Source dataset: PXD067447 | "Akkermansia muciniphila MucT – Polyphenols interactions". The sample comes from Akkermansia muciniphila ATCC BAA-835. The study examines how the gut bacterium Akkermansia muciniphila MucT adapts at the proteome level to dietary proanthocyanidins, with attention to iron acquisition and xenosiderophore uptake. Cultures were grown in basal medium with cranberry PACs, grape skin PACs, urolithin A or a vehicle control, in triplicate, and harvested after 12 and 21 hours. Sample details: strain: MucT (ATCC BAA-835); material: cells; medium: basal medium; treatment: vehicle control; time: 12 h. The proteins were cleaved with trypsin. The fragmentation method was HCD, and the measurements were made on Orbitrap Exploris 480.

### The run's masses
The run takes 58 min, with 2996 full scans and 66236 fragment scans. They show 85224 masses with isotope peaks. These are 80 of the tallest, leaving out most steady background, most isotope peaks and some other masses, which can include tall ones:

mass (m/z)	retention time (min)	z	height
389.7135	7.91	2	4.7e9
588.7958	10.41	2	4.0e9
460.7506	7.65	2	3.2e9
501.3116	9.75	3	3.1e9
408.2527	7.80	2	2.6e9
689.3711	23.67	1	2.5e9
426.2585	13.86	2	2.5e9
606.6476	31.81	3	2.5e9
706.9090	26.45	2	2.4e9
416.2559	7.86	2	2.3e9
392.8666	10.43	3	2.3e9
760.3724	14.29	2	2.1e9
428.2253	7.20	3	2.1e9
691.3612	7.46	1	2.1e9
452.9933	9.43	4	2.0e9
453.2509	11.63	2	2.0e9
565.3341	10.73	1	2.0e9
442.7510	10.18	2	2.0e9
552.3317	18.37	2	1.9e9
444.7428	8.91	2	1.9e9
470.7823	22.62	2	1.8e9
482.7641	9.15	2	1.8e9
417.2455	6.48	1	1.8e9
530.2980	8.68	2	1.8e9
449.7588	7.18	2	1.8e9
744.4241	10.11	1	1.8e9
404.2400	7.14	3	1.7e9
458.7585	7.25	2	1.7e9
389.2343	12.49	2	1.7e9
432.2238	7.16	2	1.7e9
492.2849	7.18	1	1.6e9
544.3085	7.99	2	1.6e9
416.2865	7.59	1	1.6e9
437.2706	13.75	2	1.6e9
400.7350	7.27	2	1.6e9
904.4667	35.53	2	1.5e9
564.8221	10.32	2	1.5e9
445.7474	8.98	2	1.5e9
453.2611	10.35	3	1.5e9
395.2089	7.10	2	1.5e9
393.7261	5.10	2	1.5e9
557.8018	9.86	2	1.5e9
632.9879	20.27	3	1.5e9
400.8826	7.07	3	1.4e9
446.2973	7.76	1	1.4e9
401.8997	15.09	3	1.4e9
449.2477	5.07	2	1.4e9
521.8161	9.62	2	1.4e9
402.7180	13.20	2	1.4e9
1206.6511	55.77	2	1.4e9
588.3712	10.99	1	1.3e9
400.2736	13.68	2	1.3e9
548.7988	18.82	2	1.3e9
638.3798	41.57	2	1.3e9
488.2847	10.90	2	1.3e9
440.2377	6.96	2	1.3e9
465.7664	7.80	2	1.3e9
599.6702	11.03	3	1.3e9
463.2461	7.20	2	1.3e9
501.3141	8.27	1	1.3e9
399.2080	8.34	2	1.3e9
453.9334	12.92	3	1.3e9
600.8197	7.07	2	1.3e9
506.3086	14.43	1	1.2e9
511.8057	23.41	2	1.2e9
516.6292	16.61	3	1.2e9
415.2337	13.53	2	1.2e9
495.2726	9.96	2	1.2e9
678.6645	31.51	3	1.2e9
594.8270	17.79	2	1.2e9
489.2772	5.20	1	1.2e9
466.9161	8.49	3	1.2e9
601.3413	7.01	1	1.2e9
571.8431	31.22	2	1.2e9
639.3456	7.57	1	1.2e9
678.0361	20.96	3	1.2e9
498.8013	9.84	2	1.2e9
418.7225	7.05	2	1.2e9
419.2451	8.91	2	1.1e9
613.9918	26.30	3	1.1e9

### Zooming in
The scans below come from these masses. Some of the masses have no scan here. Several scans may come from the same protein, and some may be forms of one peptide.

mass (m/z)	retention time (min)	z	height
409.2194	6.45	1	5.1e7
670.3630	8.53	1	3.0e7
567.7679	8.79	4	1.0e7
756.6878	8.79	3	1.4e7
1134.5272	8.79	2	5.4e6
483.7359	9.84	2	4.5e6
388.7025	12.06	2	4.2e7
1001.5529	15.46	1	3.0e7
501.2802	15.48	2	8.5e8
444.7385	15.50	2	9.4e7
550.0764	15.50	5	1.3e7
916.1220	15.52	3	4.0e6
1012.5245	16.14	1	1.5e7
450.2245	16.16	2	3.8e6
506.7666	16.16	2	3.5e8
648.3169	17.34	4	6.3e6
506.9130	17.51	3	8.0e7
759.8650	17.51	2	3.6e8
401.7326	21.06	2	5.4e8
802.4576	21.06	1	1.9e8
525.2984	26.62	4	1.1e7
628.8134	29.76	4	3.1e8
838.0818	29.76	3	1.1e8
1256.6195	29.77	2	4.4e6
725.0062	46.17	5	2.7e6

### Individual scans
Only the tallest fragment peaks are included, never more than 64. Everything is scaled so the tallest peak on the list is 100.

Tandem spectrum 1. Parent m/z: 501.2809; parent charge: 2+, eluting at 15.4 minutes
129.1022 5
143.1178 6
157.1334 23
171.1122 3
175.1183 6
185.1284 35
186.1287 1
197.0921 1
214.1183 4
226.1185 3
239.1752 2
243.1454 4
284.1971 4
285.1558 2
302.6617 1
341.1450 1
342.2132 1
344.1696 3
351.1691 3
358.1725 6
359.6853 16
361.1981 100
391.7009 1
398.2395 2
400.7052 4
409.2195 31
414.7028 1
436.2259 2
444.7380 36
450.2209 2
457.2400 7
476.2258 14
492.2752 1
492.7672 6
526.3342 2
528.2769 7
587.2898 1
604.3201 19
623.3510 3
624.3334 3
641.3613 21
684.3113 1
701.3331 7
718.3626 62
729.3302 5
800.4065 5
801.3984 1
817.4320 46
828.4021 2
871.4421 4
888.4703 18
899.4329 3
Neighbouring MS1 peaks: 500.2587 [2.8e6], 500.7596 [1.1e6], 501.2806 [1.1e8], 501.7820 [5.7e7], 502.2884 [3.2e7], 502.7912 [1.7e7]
Candidate: LAVNKDWR
Est. probability: 99%
Protein: Small ribosomal subunit protein uS3 (rpsC, B2UMT3)
Labelled peaks:
143.12  int(AV-CO)
157.13  a2
171.11  int(AV)
175.12  y1
185.13  b2
214.12  int(VN)
243.15  int(NK)
284.20  b3
285.16  int(AVN)
302.66  y4 2+
342.21  int(VNK)
344.17  y2-NH3
351.17  y5-NH3 2+
358.17  int(NKD)
359.69  y5 2+
361.20  y2
398.24  b4
400.71  y6-NH3 2+
409.22  y6 2+
436.23  y7-NH3 2+
444.74  y7 2+
457.24  int(VNKD)
476.23  y3
492.28  p-H2O 2+
492.77  p-NH3 2+
526.33  b5
587.29  y4-NH3
604.32  y4
623.35  b6-H2O
624.33  b6-NH3
641.36  b6
701.33  y5-NH3
718.36  y5
800.41  y6-NH3
817.43  y6
871.44  y7-NH3
888.47  y7

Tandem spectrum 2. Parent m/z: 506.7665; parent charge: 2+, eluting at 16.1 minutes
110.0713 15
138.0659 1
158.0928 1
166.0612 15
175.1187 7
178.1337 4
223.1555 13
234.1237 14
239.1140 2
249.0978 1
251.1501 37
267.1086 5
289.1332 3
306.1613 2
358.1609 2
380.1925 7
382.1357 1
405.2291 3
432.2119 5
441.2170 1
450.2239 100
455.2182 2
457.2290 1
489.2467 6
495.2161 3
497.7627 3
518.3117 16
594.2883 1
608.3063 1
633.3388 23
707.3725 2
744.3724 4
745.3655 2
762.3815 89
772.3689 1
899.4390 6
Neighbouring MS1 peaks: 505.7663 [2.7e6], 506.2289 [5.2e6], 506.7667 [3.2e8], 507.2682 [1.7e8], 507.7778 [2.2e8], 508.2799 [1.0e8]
Candidate: LHEDLVMR
Est. probability: 99%
Protein: Small ribosomal subunit protein uS3 (rpsC, B2UMT3)
Labelled peaks:
110.07  imm H
158.09  y1-NH3
175.12  y1
223.16  a2
239.11  int(HE-CO)
249.10  int(HE-H2O)
251.15  b2
267.11  int(HE)
289.13  y2-NH3
306.16  y2
358.16  int(EDL)
380.19  b3
382.14  int(HED)
405.23  y3
441.22  y7-H2O 2+
450.22  y7 2+
457.23  int(EDLV)
495.22  b4
497.76  p-H2O 2+
518.31  y4
608.31  b5
633.34  y5
707.37  b6
744.37  y6-H2O
762.38  y6
899.44  y7

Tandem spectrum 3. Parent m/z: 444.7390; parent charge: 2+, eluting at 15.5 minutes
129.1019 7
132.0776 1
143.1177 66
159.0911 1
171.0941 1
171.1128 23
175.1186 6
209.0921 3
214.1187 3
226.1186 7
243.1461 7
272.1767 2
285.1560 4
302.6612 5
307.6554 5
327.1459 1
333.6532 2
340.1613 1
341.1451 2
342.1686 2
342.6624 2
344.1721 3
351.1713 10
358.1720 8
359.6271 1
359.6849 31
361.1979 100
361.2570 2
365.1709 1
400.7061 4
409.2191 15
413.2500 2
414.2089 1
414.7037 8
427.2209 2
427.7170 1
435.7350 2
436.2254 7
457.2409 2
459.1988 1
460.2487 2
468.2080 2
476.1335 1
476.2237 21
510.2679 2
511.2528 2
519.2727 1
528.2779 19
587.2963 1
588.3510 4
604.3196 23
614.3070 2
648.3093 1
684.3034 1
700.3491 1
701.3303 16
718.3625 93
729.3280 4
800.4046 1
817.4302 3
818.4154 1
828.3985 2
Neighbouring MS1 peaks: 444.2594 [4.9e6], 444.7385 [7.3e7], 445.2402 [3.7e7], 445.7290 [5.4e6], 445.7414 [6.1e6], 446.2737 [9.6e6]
Compared with scan 1, this peptide measures about 113.08 Da lighter. The two peak together, so the shorter may have broken off the longer in the ion source. Recurring here: scan 1's y2, y3, y4, y4 2+, y5, y5 2+, y6 and y6 2+. Moved by the same mass: scan 1's b3 to 171.11 (b2 here), b4 to 285.16 (b3 here), b5 to 413.25 (b4 here), b6 to 528.28 (b5 here).
Candidate: AVNKDWR
Est. probability: 99%
Protein: Small ribosomal subunit protein uS3 (rpsC, B2UMT3)
Labelled peaks:
143.12  a2
159.09  imm W
171.11  b2
175.12  y1
214.12  int(VN)
243.15  int(NK)
285.16  b3
302.66  y4 2+
344.17  y2-NH3
351.17  y5-NH3 2+
358.17  int(NKD)
359.68  y5 2+
361.20  y2
400.71  y6-NH3 2+
409.22  y6 2+
413.25  b4
435.74  p-H2O 2+
436.23  p-NH3 2+
457.24  int(VNKD)
459.20  y3-NH3
476.22  y3
510.27  b5-H2O
511.25  b5-NH3
528.28  b5
587.30  y4-NH3
604.32  y4
700.35  y5-H2O
701.33  y5-NH3
718.36  y5
800.40  y6-NH3
817.43  y6

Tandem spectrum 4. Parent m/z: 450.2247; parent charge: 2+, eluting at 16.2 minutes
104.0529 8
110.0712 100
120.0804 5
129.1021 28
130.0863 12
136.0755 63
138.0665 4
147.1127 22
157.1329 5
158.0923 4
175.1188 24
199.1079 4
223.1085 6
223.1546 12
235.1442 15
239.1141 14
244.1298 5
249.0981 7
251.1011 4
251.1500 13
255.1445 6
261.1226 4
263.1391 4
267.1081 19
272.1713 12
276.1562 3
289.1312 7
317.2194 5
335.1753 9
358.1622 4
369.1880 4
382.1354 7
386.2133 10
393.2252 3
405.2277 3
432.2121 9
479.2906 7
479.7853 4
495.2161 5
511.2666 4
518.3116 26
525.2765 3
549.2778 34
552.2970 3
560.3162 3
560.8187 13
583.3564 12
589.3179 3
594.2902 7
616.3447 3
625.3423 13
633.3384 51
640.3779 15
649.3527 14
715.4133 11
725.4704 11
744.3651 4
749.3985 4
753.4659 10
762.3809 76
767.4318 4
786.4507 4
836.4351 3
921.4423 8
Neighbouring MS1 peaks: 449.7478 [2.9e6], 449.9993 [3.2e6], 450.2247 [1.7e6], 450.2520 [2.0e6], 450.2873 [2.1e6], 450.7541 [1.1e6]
Relative to scan 2, the neutral mass is about 113.08 Da lighter. The two peak together, so the shorter may have broken off the longer in the ion source. Shared peaks include scan 2's y1, y3, y4, y5 and y6. Shifted by that mass: that scan's b3 to 267.11 (b2 here), b4 to 382.14 (b3 here), b5 to 495.22 (b4 here), b6 to 594.29 (b5 here).
Candidate: HEDLVMR
Est. probability: 99%
Protein: Small ribosomal subunit protein uS3 (rpsC, B2UMT3)
Labelled peaks:
104.05  imm M
110.07  imm H
158.09  y1-NH3
175.12  y1
239.11  a2
249.10  b2-H2O
267.11  b2
289.13  y2-NH3
358.16  int(EDL)
382.14  b3
405.23  y3
495.22  b4
518.31  y4
594.29  b5
633.34  y5
744.37  y6-H2O
762.38  y6

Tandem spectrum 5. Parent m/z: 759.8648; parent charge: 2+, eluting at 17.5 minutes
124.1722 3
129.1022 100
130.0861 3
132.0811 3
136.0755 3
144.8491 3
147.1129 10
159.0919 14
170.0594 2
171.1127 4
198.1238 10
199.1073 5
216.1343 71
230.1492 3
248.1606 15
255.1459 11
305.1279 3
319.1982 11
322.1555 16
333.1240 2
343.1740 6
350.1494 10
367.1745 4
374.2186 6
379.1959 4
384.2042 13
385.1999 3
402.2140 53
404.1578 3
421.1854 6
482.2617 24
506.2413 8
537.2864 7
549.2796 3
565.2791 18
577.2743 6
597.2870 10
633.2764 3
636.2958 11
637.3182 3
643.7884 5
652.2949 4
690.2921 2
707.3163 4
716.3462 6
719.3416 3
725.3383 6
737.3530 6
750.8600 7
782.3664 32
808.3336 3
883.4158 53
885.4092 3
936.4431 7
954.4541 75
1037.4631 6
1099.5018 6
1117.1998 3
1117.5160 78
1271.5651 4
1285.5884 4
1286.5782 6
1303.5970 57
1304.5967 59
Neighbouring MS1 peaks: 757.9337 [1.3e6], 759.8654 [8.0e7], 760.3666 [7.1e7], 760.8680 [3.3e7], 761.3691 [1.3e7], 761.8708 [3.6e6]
Candidate: SKWYATGQDYATK
Est. probability: 99%
Protein: Small ribosomal subunit protein uS3 (rpsC, B2UMT3)
Labelled peaks:
129.10  y1-H2O
130.09  y1-NH3
136.08  imm Y
147.11  y1
159.09  imm W
198.12  b2-H2O
199.11  b2-NH3
216.13  b2
230.15  y2-H2O
248.16  y2
319.20  y3
322.16  int(WY-CO)
350.15  int(WY)
374.22  a3
384.20  b3-H2O
402.21  b3
421.19  int(WYA)
482.26  y4
549.28  int(KWYA)
565.28  b4
597.29  y5
636.30  b11 2+
643.79  y11-NH3 2+
652.29  y11 2+
716.35  y12 2+
725.34  y6
737.35  b6
750.86  p-H2O 2+
782.37  y7
883.42  y8
936.44  y9-H2O
954.45  y9
1037.46  b9
1099.50  y10-H2O
1117.52  y10
1271.57  b11
1285.59  y11-H2O
1286.58  y11-NH3
1303.60  y11
1304.60  y11 isotope

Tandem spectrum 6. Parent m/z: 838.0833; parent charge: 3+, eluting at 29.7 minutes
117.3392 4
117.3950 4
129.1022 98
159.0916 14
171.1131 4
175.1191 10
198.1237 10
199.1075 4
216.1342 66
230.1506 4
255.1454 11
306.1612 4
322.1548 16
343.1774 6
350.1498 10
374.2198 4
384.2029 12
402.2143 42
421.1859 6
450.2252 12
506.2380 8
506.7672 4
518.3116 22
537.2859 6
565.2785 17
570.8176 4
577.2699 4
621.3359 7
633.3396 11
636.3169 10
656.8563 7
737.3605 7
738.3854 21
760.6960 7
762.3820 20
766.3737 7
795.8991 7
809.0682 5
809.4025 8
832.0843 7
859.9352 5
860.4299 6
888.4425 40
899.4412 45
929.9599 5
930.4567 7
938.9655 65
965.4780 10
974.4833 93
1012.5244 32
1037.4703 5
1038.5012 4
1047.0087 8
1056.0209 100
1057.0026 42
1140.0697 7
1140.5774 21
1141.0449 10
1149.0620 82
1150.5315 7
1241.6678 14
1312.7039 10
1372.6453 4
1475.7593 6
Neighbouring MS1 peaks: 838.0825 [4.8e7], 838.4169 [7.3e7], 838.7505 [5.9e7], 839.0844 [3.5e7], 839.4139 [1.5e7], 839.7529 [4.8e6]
Against scan 5, the neutral mass is about 993.51 Da heavier. Shared peaks include scan 5's b2, b3, b4, b6 and b9. Shifted by that mass, divided by the ion's charge: that scan's y2 to 1241.67 (y10 here), y3 to 1312.70 (y11 here), y4 to 1475.76 (y12 here), y11 2+ to 1149.06 (y19 2+ here).
Candidate: SKWYATGQDYATKLHEDLVMR
Est. probability: 99%
Protein: Small ribosomal subunit protein uS3 (rpsC, B2UMT3)
Labelled peaks:
159.09  imm W
175.12  y1
198.12  b2-H2O
199.11  b2-NH3
216.13  b2
230.15  int(TK)
306.16  y2
322.15  int(WY-CO)
350.15  int(WY)
374.22  a3
384.20  b3-H2O
402.21  b3
421.19  int(WYA)
450.23  y7 2+
506.77  y8 2+
518.31  y4
537.29  a4
565.28  b4
570.82  y9 2+
621.34  y10 2+
633.34  y5
636.32  b5
656.86  y11 2+
737.36  b6
738.39  y12 2+
762.38  y6
766.37  y19 3+
795.90  y13 2+
809.07  y20 3+
809.40  y20 3+ isotope
832.08  p-H2O 3+
859.94  y14 2+
860.43  y14 2+ isotope
888.44  y15 2+
899.44  y7
929.96  y16-H2O 2+
930.46  y16-NH3 2+
938.97  y16 2+
965.48  y17-H2O 2+
974.48  y17 2+
1012.52  y8
1037.47  b9
1047.01  y18-H2O 2+
1056.02  y18 2+
1149.06  y19 2+
1241.67  y10
1312.70  y11
1475.76  y12

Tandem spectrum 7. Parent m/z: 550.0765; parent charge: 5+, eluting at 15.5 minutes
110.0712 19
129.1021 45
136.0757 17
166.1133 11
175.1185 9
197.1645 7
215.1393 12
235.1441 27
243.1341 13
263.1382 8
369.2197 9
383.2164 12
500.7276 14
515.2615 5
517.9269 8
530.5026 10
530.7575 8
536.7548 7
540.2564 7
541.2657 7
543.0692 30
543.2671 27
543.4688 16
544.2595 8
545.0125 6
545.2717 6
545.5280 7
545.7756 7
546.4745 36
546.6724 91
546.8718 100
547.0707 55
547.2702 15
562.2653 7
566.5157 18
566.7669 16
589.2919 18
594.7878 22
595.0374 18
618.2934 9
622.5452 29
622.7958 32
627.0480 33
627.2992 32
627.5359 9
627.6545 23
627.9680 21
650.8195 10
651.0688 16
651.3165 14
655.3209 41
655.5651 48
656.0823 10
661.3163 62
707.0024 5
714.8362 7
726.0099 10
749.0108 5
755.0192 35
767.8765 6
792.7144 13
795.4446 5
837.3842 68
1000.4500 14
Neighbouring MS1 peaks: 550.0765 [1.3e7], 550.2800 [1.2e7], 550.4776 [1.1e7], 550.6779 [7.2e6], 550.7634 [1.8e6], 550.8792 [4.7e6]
Candidate: KLEISGHTDDVGSERYNQGLSERR
Est. probability: 90%
Protein: OmpA/MotB domain protein (Amuc_0682, B2UPY4)
Labelled peaks:
110.07  imm H
136.08  imm Y
166.11  y2 2+
175.12  y1
383.22  b7 2+
517.93  y13 3+
540.26  b10-NH3 2+
546.47  p-H2O 5+
546.67  p-NH3 5+
546.87  p-NH3 5+ isotope
547.07  p-NH3 5+ 2nd isotope
547.27  p-NH3 5+ 3rd isotope
589.29  y15 3+
618.29  b12-NH3 2+
661.32  y17 3+
707.00  y18 3+
726.01  y19 3+
755.02  y20 3+
767.88  y13-NH3 2+
792.71  y21 3+

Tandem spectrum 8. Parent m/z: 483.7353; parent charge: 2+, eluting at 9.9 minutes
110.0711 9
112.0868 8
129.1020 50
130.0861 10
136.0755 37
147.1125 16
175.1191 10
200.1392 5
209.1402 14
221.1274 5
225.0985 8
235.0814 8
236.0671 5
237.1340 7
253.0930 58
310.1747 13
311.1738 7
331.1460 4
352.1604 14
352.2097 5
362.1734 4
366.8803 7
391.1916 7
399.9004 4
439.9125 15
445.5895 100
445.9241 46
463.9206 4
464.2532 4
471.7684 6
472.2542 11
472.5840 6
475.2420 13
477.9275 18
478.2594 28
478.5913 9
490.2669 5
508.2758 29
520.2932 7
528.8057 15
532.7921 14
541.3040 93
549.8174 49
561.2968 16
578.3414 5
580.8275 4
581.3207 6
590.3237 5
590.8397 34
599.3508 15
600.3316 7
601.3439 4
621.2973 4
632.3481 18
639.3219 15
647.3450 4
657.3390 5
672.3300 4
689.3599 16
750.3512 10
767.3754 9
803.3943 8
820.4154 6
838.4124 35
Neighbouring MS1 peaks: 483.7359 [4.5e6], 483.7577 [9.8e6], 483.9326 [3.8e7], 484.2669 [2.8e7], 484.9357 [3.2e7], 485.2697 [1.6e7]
Candidate: YNQGLSER
Est. probability: 90%
Protein: OmpA/MotB domain protein (Amuc_0682, B2UPY4)
Labelled peaks:
112.09  imm R-NH3
136.08  imm Y
175.12  y1
391.19  y3
561.30  y5
672.33  y6-NH3
689.36  y6
803.39  y7
Looks chimeric with: KAQMPTYK (2+), giving y1 147.11, b2 200.14, y2 310.17, y4 508.28, b6 657.34, y6 767.38, y7 838.41

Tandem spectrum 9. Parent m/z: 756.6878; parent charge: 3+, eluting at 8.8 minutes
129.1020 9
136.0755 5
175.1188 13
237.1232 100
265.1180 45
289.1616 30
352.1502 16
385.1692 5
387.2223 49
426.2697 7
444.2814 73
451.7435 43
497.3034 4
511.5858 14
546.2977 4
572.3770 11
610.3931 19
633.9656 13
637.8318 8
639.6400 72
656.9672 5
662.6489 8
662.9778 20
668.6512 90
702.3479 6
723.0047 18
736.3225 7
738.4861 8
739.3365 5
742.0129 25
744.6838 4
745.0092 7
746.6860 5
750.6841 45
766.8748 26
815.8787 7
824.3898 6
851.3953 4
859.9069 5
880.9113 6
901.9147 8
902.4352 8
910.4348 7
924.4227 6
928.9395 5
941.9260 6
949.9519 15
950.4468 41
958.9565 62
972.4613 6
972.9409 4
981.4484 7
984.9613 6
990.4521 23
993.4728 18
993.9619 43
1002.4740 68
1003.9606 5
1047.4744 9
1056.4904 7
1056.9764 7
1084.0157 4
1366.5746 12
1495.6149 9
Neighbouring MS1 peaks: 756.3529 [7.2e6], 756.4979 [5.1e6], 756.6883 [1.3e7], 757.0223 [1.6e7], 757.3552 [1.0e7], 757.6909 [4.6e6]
Candidate: TYSPTADEETRDEARKENR
Est. probability: 99%
Protein: OmpA/MotB domain protein (Amuc_0682, B2UPY4)
Labelled peaks:
136.08  imm Y
175.12  y1
237.12  a2
265.12  b2
289.16  y2
352.15  b3
385.17  int(PTAD)
387.22  y6 2+
451.74  y7 2+
546.30  y4
637.83  y10 2+
639.64  y16 3+
668.65  y17 3+
702.35  y11 2+
723.00  y18 3+
750.68  p-H2O 3+
766.87  y12 2+
815.88  y13-NH3 2+
824.39  y13 2+
851.40  y14-NH3 2+
859.91  y14 2+
901.91  y15-NH3 2+
910.43  y15 2+
949.95  y16-H2O 2+
950.45  y16-NH3 2+
958.96  y16 2+
981.45  b17-H2O 2+
990.45  b17 2+
993.47  y17-H2O 2+
993.96  y17-NH3 2+
1002.47  y17 2+
1047.47  b18 2+
1366.57  b12
1495.61  b13

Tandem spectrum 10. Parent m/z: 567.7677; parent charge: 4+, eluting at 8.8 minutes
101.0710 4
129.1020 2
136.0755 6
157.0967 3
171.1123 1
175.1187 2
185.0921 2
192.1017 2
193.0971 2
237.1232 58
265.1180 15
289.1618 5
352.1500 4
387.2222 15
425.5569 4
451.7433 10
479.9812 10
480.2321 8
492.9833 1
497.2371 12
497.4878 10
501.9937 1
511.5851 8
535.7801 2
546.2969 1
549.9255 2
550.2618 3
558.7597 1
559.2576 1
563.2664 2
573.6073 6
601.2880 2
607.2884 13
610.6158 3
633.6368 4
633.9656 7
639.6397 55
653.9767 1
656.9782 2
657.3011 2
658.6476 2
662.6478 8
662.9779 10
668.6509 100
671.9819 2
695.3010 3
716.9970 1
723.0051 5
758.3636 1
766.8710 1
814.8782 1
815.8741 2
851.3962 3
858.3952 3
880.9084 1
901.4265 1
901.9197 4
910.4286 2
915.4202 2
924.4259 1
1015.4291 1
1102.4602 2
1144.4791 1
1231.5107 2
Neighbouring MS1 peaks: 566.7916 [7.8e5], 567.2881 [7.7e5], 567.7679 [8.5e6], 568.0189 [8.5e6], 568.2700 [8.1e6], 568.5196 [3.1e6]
Same neutral mass as scan 9, at another charge and at about the same time. Shared peaks include that scan's y4, y6 2+, y7 2+, y12 2+, y15 2+, y16 3+, y17 3+ and y18 3+.
Candidate: TYSPTADEETRDEARKENR
Est. probability: 99%
Protein: OmpA/MotB domain protein (Amuc_0682, B2UPY4)
Labelled peaks:
136.08  imm Y
157.10  int(SP-CO)
175.12  y1
185.09  int(SP)
237.12  a2
265.12  b2
289.16  y2
352.15  b3
387.22  y6 2+
425.56  y10 3+
451.74  y7 2+
479.98  y16 4+
480.23  y16 4+ isotope
511.59  y12 3+
546.30  y4
549.93  y13 3+
550.26  y13 3+ isotope
563.27  p-H2O 4+
573.61  y14 3+
607.29  y15 3+
639.64  y16 3+
668.65  y17 3+
723.01  y18 3+
758.36  y12-NH3 2+
766.87  y12 2+
815.87  y13-NH3 2+
851.40  y14-NH3 2+
901.43  y15-H2O 2+
901.92  y15-NH3 2+
910.43  y15 2+

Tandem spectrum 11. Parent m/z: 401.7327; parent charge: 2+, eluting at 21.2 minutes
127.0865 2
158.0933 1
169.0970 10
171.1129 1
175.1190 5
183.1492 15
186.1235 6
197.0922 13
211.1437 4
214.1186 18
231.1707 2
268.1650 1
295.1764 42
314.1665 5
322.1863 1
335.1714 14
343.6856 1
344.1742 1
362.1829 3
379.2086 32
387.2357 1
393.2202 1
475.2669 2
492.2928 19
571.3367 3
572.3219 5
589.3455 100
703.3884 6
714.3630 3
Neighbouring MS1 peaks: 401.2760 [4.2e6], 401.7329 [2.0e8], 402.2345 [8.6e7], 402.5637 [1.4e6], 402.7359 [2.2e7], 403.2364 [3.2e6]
Candidate: VNPIGFR
Est. probability: 99%
Protein: Small ribosomal subunit protein uS3 (rpsC, B2UMT3)
Labelled peaks:
158.09  y1-NH3
171.11  int(IG)
175.12  y1
183.15  int(PI-CO)
186.12  a2
197.09  b2-NH3
211.14  int(PI)
214.12  b2
268.17  int(PIG)
295.18  y5 2+
322.19  y2
343.69  y6-NH3 2+
362.18  y3-NH3
379.21  y3
393.22  p-NH3 2+
475.27  y4-NH3
492.29  y4
572.32  y5-NH3
589.35  y5
703.39  y6

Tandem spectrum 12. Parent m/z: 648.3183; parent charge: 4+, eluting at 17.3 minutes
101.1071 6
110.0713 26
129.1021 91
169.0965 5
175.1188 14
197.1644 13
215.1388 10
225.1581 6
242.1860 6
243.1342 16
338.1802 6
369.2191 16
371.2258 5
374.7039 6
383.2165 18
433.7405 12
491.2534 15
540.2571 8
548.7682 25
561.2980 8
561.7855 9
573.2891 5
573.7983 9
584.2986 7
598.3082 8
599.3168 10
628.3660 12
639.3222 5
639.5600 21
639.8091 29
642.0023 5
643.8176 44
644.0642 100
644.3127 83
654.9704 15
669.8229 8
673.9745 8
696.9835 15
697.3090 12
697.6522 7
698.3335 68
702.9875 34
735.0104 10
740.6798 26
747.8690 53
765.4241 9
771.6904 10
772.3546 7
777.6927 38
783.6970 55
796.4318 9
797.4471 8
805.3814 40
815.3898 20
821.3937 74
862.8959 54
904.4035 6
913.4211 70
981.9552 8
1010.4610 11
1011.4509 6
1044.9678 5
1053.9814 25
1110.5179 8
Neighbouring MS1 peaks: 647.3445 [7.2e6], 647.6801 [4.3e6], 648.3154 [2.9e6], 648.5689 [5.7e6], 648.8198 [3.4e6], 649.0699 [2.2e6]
Compared with scan 7, this peptide measures about 156.10 Da lighter. Shared peaks include scan 7's b7 2+ and y1. Moved by the same mass, divided by the ion's charge: scan 7's y18 3+ to 654.97 (y17 3+ here), y19 3+ to 673.97 (y18 3+ here), y20 3+ to 702.99 (y19 3+ here), y21 3+ to 740.68 (y20 3+ here).
Candidate: KLEISGHTDDVGSERYNQGLSER
Est. probability: 99%
Protein: OmpA/MotB domain protein (Amuc_0682, B2UPY4)
Labelled peaks:
101.11  a1
110.07  imm H
175.12  y1
215.14  int(LE-CO)
225.16  b2-NH3
242.19  b2
243.13  int(LE)
371.23  b3
374.70  b7-NH3 2+
383.22  b7 2+
433.74  b8 2+
491.25  b9 2+
540.26  b10-NH3 2+
548.77  b10 2+
561.30  y5
561.79  y9 2+
598.31  b11 2+
628.37  b6
643.82  p-H2O 4+
644.06  p-NH3 4+
644.31  p-NH3 4+ isotope
654.97  y17 3+
669.82  y11 2+
673.97  y18 3+
698.33  y12 2+
702.99  y19 3+
740.68  y20 3+
747.87  y13 2+
765.42  b7
783.70  y21 3+
805.38  y14 2+
821.39  y22 3+
862.90  y15 2+
913.42  y16 2+
981.96  y17 2+
1010.46  y18 2+
1044.97  y19-H2O 2+
1053.98  y19 2+
1110.52  y20 2+

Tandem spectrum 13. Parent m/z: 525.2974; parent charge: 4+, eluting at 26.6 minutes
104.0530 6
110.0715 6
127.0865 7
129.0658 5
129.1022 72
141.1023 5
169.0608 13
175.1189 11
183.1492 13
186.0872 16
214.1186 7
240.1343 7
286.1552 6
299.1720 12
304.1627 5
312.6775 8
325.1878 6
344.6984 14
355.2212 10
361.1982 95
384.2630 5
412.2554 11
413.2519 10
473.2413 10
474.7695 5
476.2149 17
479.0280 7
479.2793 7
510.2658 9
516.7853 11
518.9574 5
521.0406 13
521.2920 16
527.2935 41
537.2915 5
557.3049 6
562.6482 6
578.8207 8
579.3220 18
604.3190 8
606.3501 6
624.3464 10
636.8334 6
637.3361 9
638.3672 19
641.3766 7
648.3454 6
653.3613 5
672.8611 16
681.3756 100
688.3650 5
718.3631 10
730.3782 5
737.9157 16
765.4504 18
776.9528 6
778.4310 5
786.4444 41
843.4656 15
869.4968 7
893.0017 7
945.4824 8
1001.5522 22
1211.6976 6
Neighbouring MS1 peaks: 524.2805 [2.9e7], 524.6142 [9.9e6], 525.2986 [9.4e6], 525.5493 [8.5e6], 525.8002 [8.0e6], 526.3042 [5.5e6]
Compared with scan 1, the neutral mass is about 1096.61 Da heavier. Shared peaks include scan 1's y1, y2, y4 and y5.
Candidate: GQKVNPIGFRLAVNKDWR
Est. probability: 99%
Protein: Small ribosomal subunit protein uS3 (rpsC, B2UMT3)
Labelled peaks:
169.06  b2-NH3
175.12  y1
186.09  b2
214.12  int(VN)
304.16  b6-NH3 2+
312.68  b6 2+
325.19  int(NPI)
361.20  y2
413.25  b4
479.03  y16 4+
479.28  y16 4+ isotope
510.27  b5-NH3
521.04  p-NH3 4+
521.29  p-NH3 4+ isotope
527.29  b5
562.65  y14 3+
604.32  y4
624.35  b6
638.37  y16 3+
641.38  b12 2+
672.86  y11-NH3 2+
681.38  y11 2+
718.36  y5
737.92  y12 2+
786.44  y13 2+
843.47  y14 2+
869.50  b16 2+
893.00  y15 2+
1001.55  y8

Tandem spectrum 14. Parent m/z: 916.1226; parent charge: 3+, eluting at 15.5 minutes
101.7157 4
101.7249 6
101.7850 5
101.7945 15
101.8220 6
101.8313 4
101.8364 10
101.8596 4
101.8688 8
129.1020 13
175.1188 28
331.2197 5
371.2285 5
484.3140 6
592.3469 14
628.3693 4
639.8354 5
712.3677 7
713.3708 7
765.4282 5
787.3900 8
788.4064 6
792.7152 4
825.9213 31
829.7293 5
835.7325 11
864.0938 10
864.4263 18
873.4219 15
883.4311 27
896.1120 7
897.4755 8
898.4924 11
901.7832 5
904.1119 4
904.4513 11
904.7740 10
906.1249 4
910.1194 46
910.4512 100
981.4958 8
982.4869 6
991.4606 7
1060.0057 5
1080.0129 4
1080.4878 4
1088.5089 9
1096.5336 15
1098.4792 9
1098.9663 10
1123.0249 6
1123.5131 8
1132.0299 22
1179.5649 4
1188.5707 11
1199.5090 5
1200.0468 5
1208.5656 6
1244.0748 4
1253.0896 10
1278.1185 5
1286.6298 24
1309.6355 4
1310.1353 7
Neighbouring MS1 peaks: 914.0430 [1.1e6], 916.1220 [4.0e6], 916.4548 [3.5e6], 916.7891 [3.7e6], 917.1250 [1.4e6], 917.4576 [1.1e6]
Against scan 12, the neutral mass is about 156.10 Da heavier. Recurring here: scan 12's b3, b6, b7 and y1. Shifted by that mass, divided by the ion's charge: scan 12's y9 2+ to 639.84 (y10 2+ here), y13 2+ to 825.92 (y14 2+ here), y14 2+ to 883.43 (y15 2+ here), y16 2+ to 991.46 (y17 2+ here), y17 2+ to 1060.01 (y18 2+ here).
Candidate: KLEISGHTDDVGSERYNQGLSERR
Est. probability: 99%
Protein: OmpA/MotB domain protein (Amuc_0682, B2UPY4)
Labelled peaks:
175.12  y1
331.22  y2
371.23  b3
484.31  b4
628.37  b6
639.84  y10 2+
765.43  b7
792.72  y21 3+
825.92  y14 2+
835.73  y22 3+
873.42  y23 3+
883.43  y15 2+
910.12  p-H2O 3+
910.45  p-NH3 3+
981.50  b9
991.46  y17 2+
1060.01  y18 2+
1080.01  y19-NH3 2+
1088.51  y19 2+
1096.53  b10
1123.02  y20-H2O 2+
1123.51  y20-NH3 2+
1132.03  y20 2+
1179.56  y21-H2O 2+
1188.57  y21 2+
1200.05  b22-NH3 2+
1208.57  b22 2+
1244.07  y22-H2O 2+
1253.09  y22 2+
1278.12  b23-NH3 2+
1286.63  b23 2+
1309.64  y23 2+
1310.14  y23 2+ isotope

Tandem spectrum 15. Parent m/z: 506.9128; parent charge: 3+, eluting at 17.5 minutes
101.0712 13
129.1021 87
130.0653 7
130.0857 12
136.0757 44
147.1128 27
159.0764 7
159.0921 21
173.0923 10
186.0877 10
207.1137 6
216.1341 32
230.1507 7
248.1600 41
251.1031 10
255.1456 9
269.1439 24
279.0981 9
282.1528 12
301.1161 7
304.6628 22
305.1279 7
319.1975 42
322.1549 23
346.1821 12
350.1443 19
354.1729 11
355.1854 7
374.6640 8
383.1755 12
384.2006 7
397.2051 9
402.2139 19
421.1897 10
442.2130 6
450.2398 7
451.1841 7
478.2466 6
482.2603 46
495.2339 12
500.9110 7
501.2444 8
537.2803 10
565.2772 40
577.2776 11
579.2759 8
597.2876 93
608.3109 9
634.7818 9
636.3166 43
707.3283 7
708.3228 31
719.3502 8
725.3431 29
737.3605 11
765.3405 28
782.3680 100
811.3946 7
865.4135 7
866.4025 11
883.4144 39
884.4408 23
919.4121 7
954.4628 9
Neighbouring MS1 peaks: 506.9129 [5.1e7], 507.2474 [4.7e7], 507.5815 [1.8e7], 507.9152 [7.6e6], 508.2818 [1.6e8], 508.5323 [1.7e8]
The same neutral mass as scan 5, in a different charge state and at about the same time. Shared peaks include that scan's y1, y2, y3, y4, y5, y6, y7 and y8.
Candidate: SKWYATGQDYATK
Est. probability: 99%
Protein: Small ribosomal subunit protein uS3 (rpsC, B2UMT3)
Labelled peaks:
101.07  imm Q
129.10  y1-H2O
130.09  y1-NH3
136.08  imm Y
147.11  y1
159.08  int(TG)
159.09  imm W
173.09  int(AT)
186.09  int(GQ)
216.13  b2
230.15  y2-H2O
248.16  y2
251.10  int(DY-CO)
279.10  int(DY)
301.12  int(GQD)
319.20  y3
354.17  y6-H2O 2+
383.18  y7-NH3 2+
384.20  b3-H2O
402.21  b3
421.19  int(WYA)
442.21  y8 2+
451.18  int(DYAT)
478.25  int(KWY)
482.26  y4
500.91  p-H2O 3+
501.24  p-H2O 3+ isotope
537.28  a4
565.28  b4
579.28  y5-H2O
597.29  y5
636.32  b5
708.32  y6-NH3
719.35  b6-H2O
725.34  y6
737.36  b6
765.34  y7-NH3
782.37  y7
883.41  y8

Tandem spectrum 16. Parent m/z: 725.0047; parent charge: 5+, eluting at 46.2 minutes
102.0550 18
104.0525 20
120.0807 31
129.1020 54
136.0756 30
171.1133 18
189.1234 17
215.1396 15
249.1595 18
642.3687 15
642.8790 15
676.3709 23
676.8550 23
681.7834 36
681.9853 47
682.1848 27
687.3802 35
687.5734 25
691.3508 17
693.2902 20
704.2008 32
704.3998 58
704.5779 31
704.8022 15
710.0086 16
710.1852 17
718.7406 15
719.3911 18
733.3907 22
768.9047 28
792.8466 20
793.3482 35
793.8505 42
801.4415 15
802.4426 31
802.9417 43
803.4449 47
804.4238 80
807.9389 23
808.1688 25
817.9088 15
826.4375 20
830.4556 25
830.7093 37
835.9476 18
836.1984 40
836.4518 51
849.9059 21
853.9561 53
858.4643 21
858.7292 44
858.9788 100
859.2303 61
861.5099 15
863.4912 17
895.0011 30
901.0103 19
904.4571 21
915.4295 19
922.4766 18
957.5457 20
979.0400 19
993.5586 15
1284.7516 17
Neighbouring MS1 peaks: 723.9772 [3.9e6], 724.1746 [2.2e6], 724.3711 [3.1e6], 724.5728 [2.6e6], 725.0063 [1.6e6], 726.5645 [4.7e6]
Candidate: none found

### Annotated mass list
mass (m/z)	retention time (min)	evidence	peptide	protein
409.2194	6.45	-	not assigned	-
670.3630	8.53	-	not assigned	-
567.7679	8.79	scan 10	TYSPTADEETRDEARKENR	OmpA/MotB domain protein (B2UPY4)
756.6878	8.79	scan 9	TYSPTADEETRDEARKENR	OmpA/MotB domain protein (B2UPY4)
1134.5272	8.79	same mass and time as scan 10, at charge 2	TYSPTADEETRDEARKENR	OmpA/MotB domain protein (B2UPY4)
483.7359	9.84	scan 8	YNQGLSER	OmpA/MotB domain protein (B2UPY4)
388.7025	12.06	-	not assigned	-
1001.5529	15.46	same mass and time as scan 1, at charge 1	LAVNKDWR	rpsC
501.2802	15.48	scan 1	LAVNKDWR	rpsC
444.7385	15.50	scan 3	AVNKDWR	rpsC
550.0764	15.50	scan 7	KLEISGHTDDVGSERYNQGLSERR	OmpA/MotB domain protein (B2UPY4)
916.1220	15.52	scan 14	KLEISGHTDDVGSERYNQGLSERR	OmpA/MotB domain protein (B2UPY4)
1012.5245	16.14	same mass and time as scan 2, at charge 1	LHEDLVMR	rpsC
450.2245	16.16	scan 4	HEDLVMR	rpsC
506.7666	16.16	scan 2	LHEDLVMR	rpsC
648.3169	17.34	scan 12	KLEISGHTDDVGSERYNQGLSER	OmpA/MotB domain protein (B2UPY4)
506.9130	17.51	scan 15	SKWYATGQDYATK	rpsC
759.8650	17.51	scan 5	SKWYATGQDYATK	rpsC
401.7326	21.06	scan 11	VNPIGFR	rpsC
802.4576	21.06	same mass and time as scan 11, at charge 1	VNPIGFR	rpsC
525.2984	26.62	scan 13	GQKVNPIGFRLAVNKDWR	rpsC
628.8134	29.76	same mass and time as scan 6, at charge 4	SKWYATGQDYATKLHEDLVMR	rpsC
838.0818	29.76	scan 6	SKWYATGQDYATKLHEDLVMR	rpsC
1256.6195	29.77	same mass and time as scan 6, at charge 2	SKWYATGQDYATKLHEDLVMR	rpsC
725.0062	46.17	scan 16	not assigned	-

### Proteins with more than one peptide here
- Scans 1, 2, 3, 4, 5, 6, 11, 13 and 15: 8 peptides of Small ribosomal subunit protein uS3 (rpsC, B2UMT3). These scans cover residues 2-40 of its 229 residues.
- Scans 7, 8, 9, 10, 12 and 14: 4 peptides of OmpA/MotB domain protein (Amuc_0682, B2UPY4). These scans cover residues 359-382 and 413-431 of its 439 residues.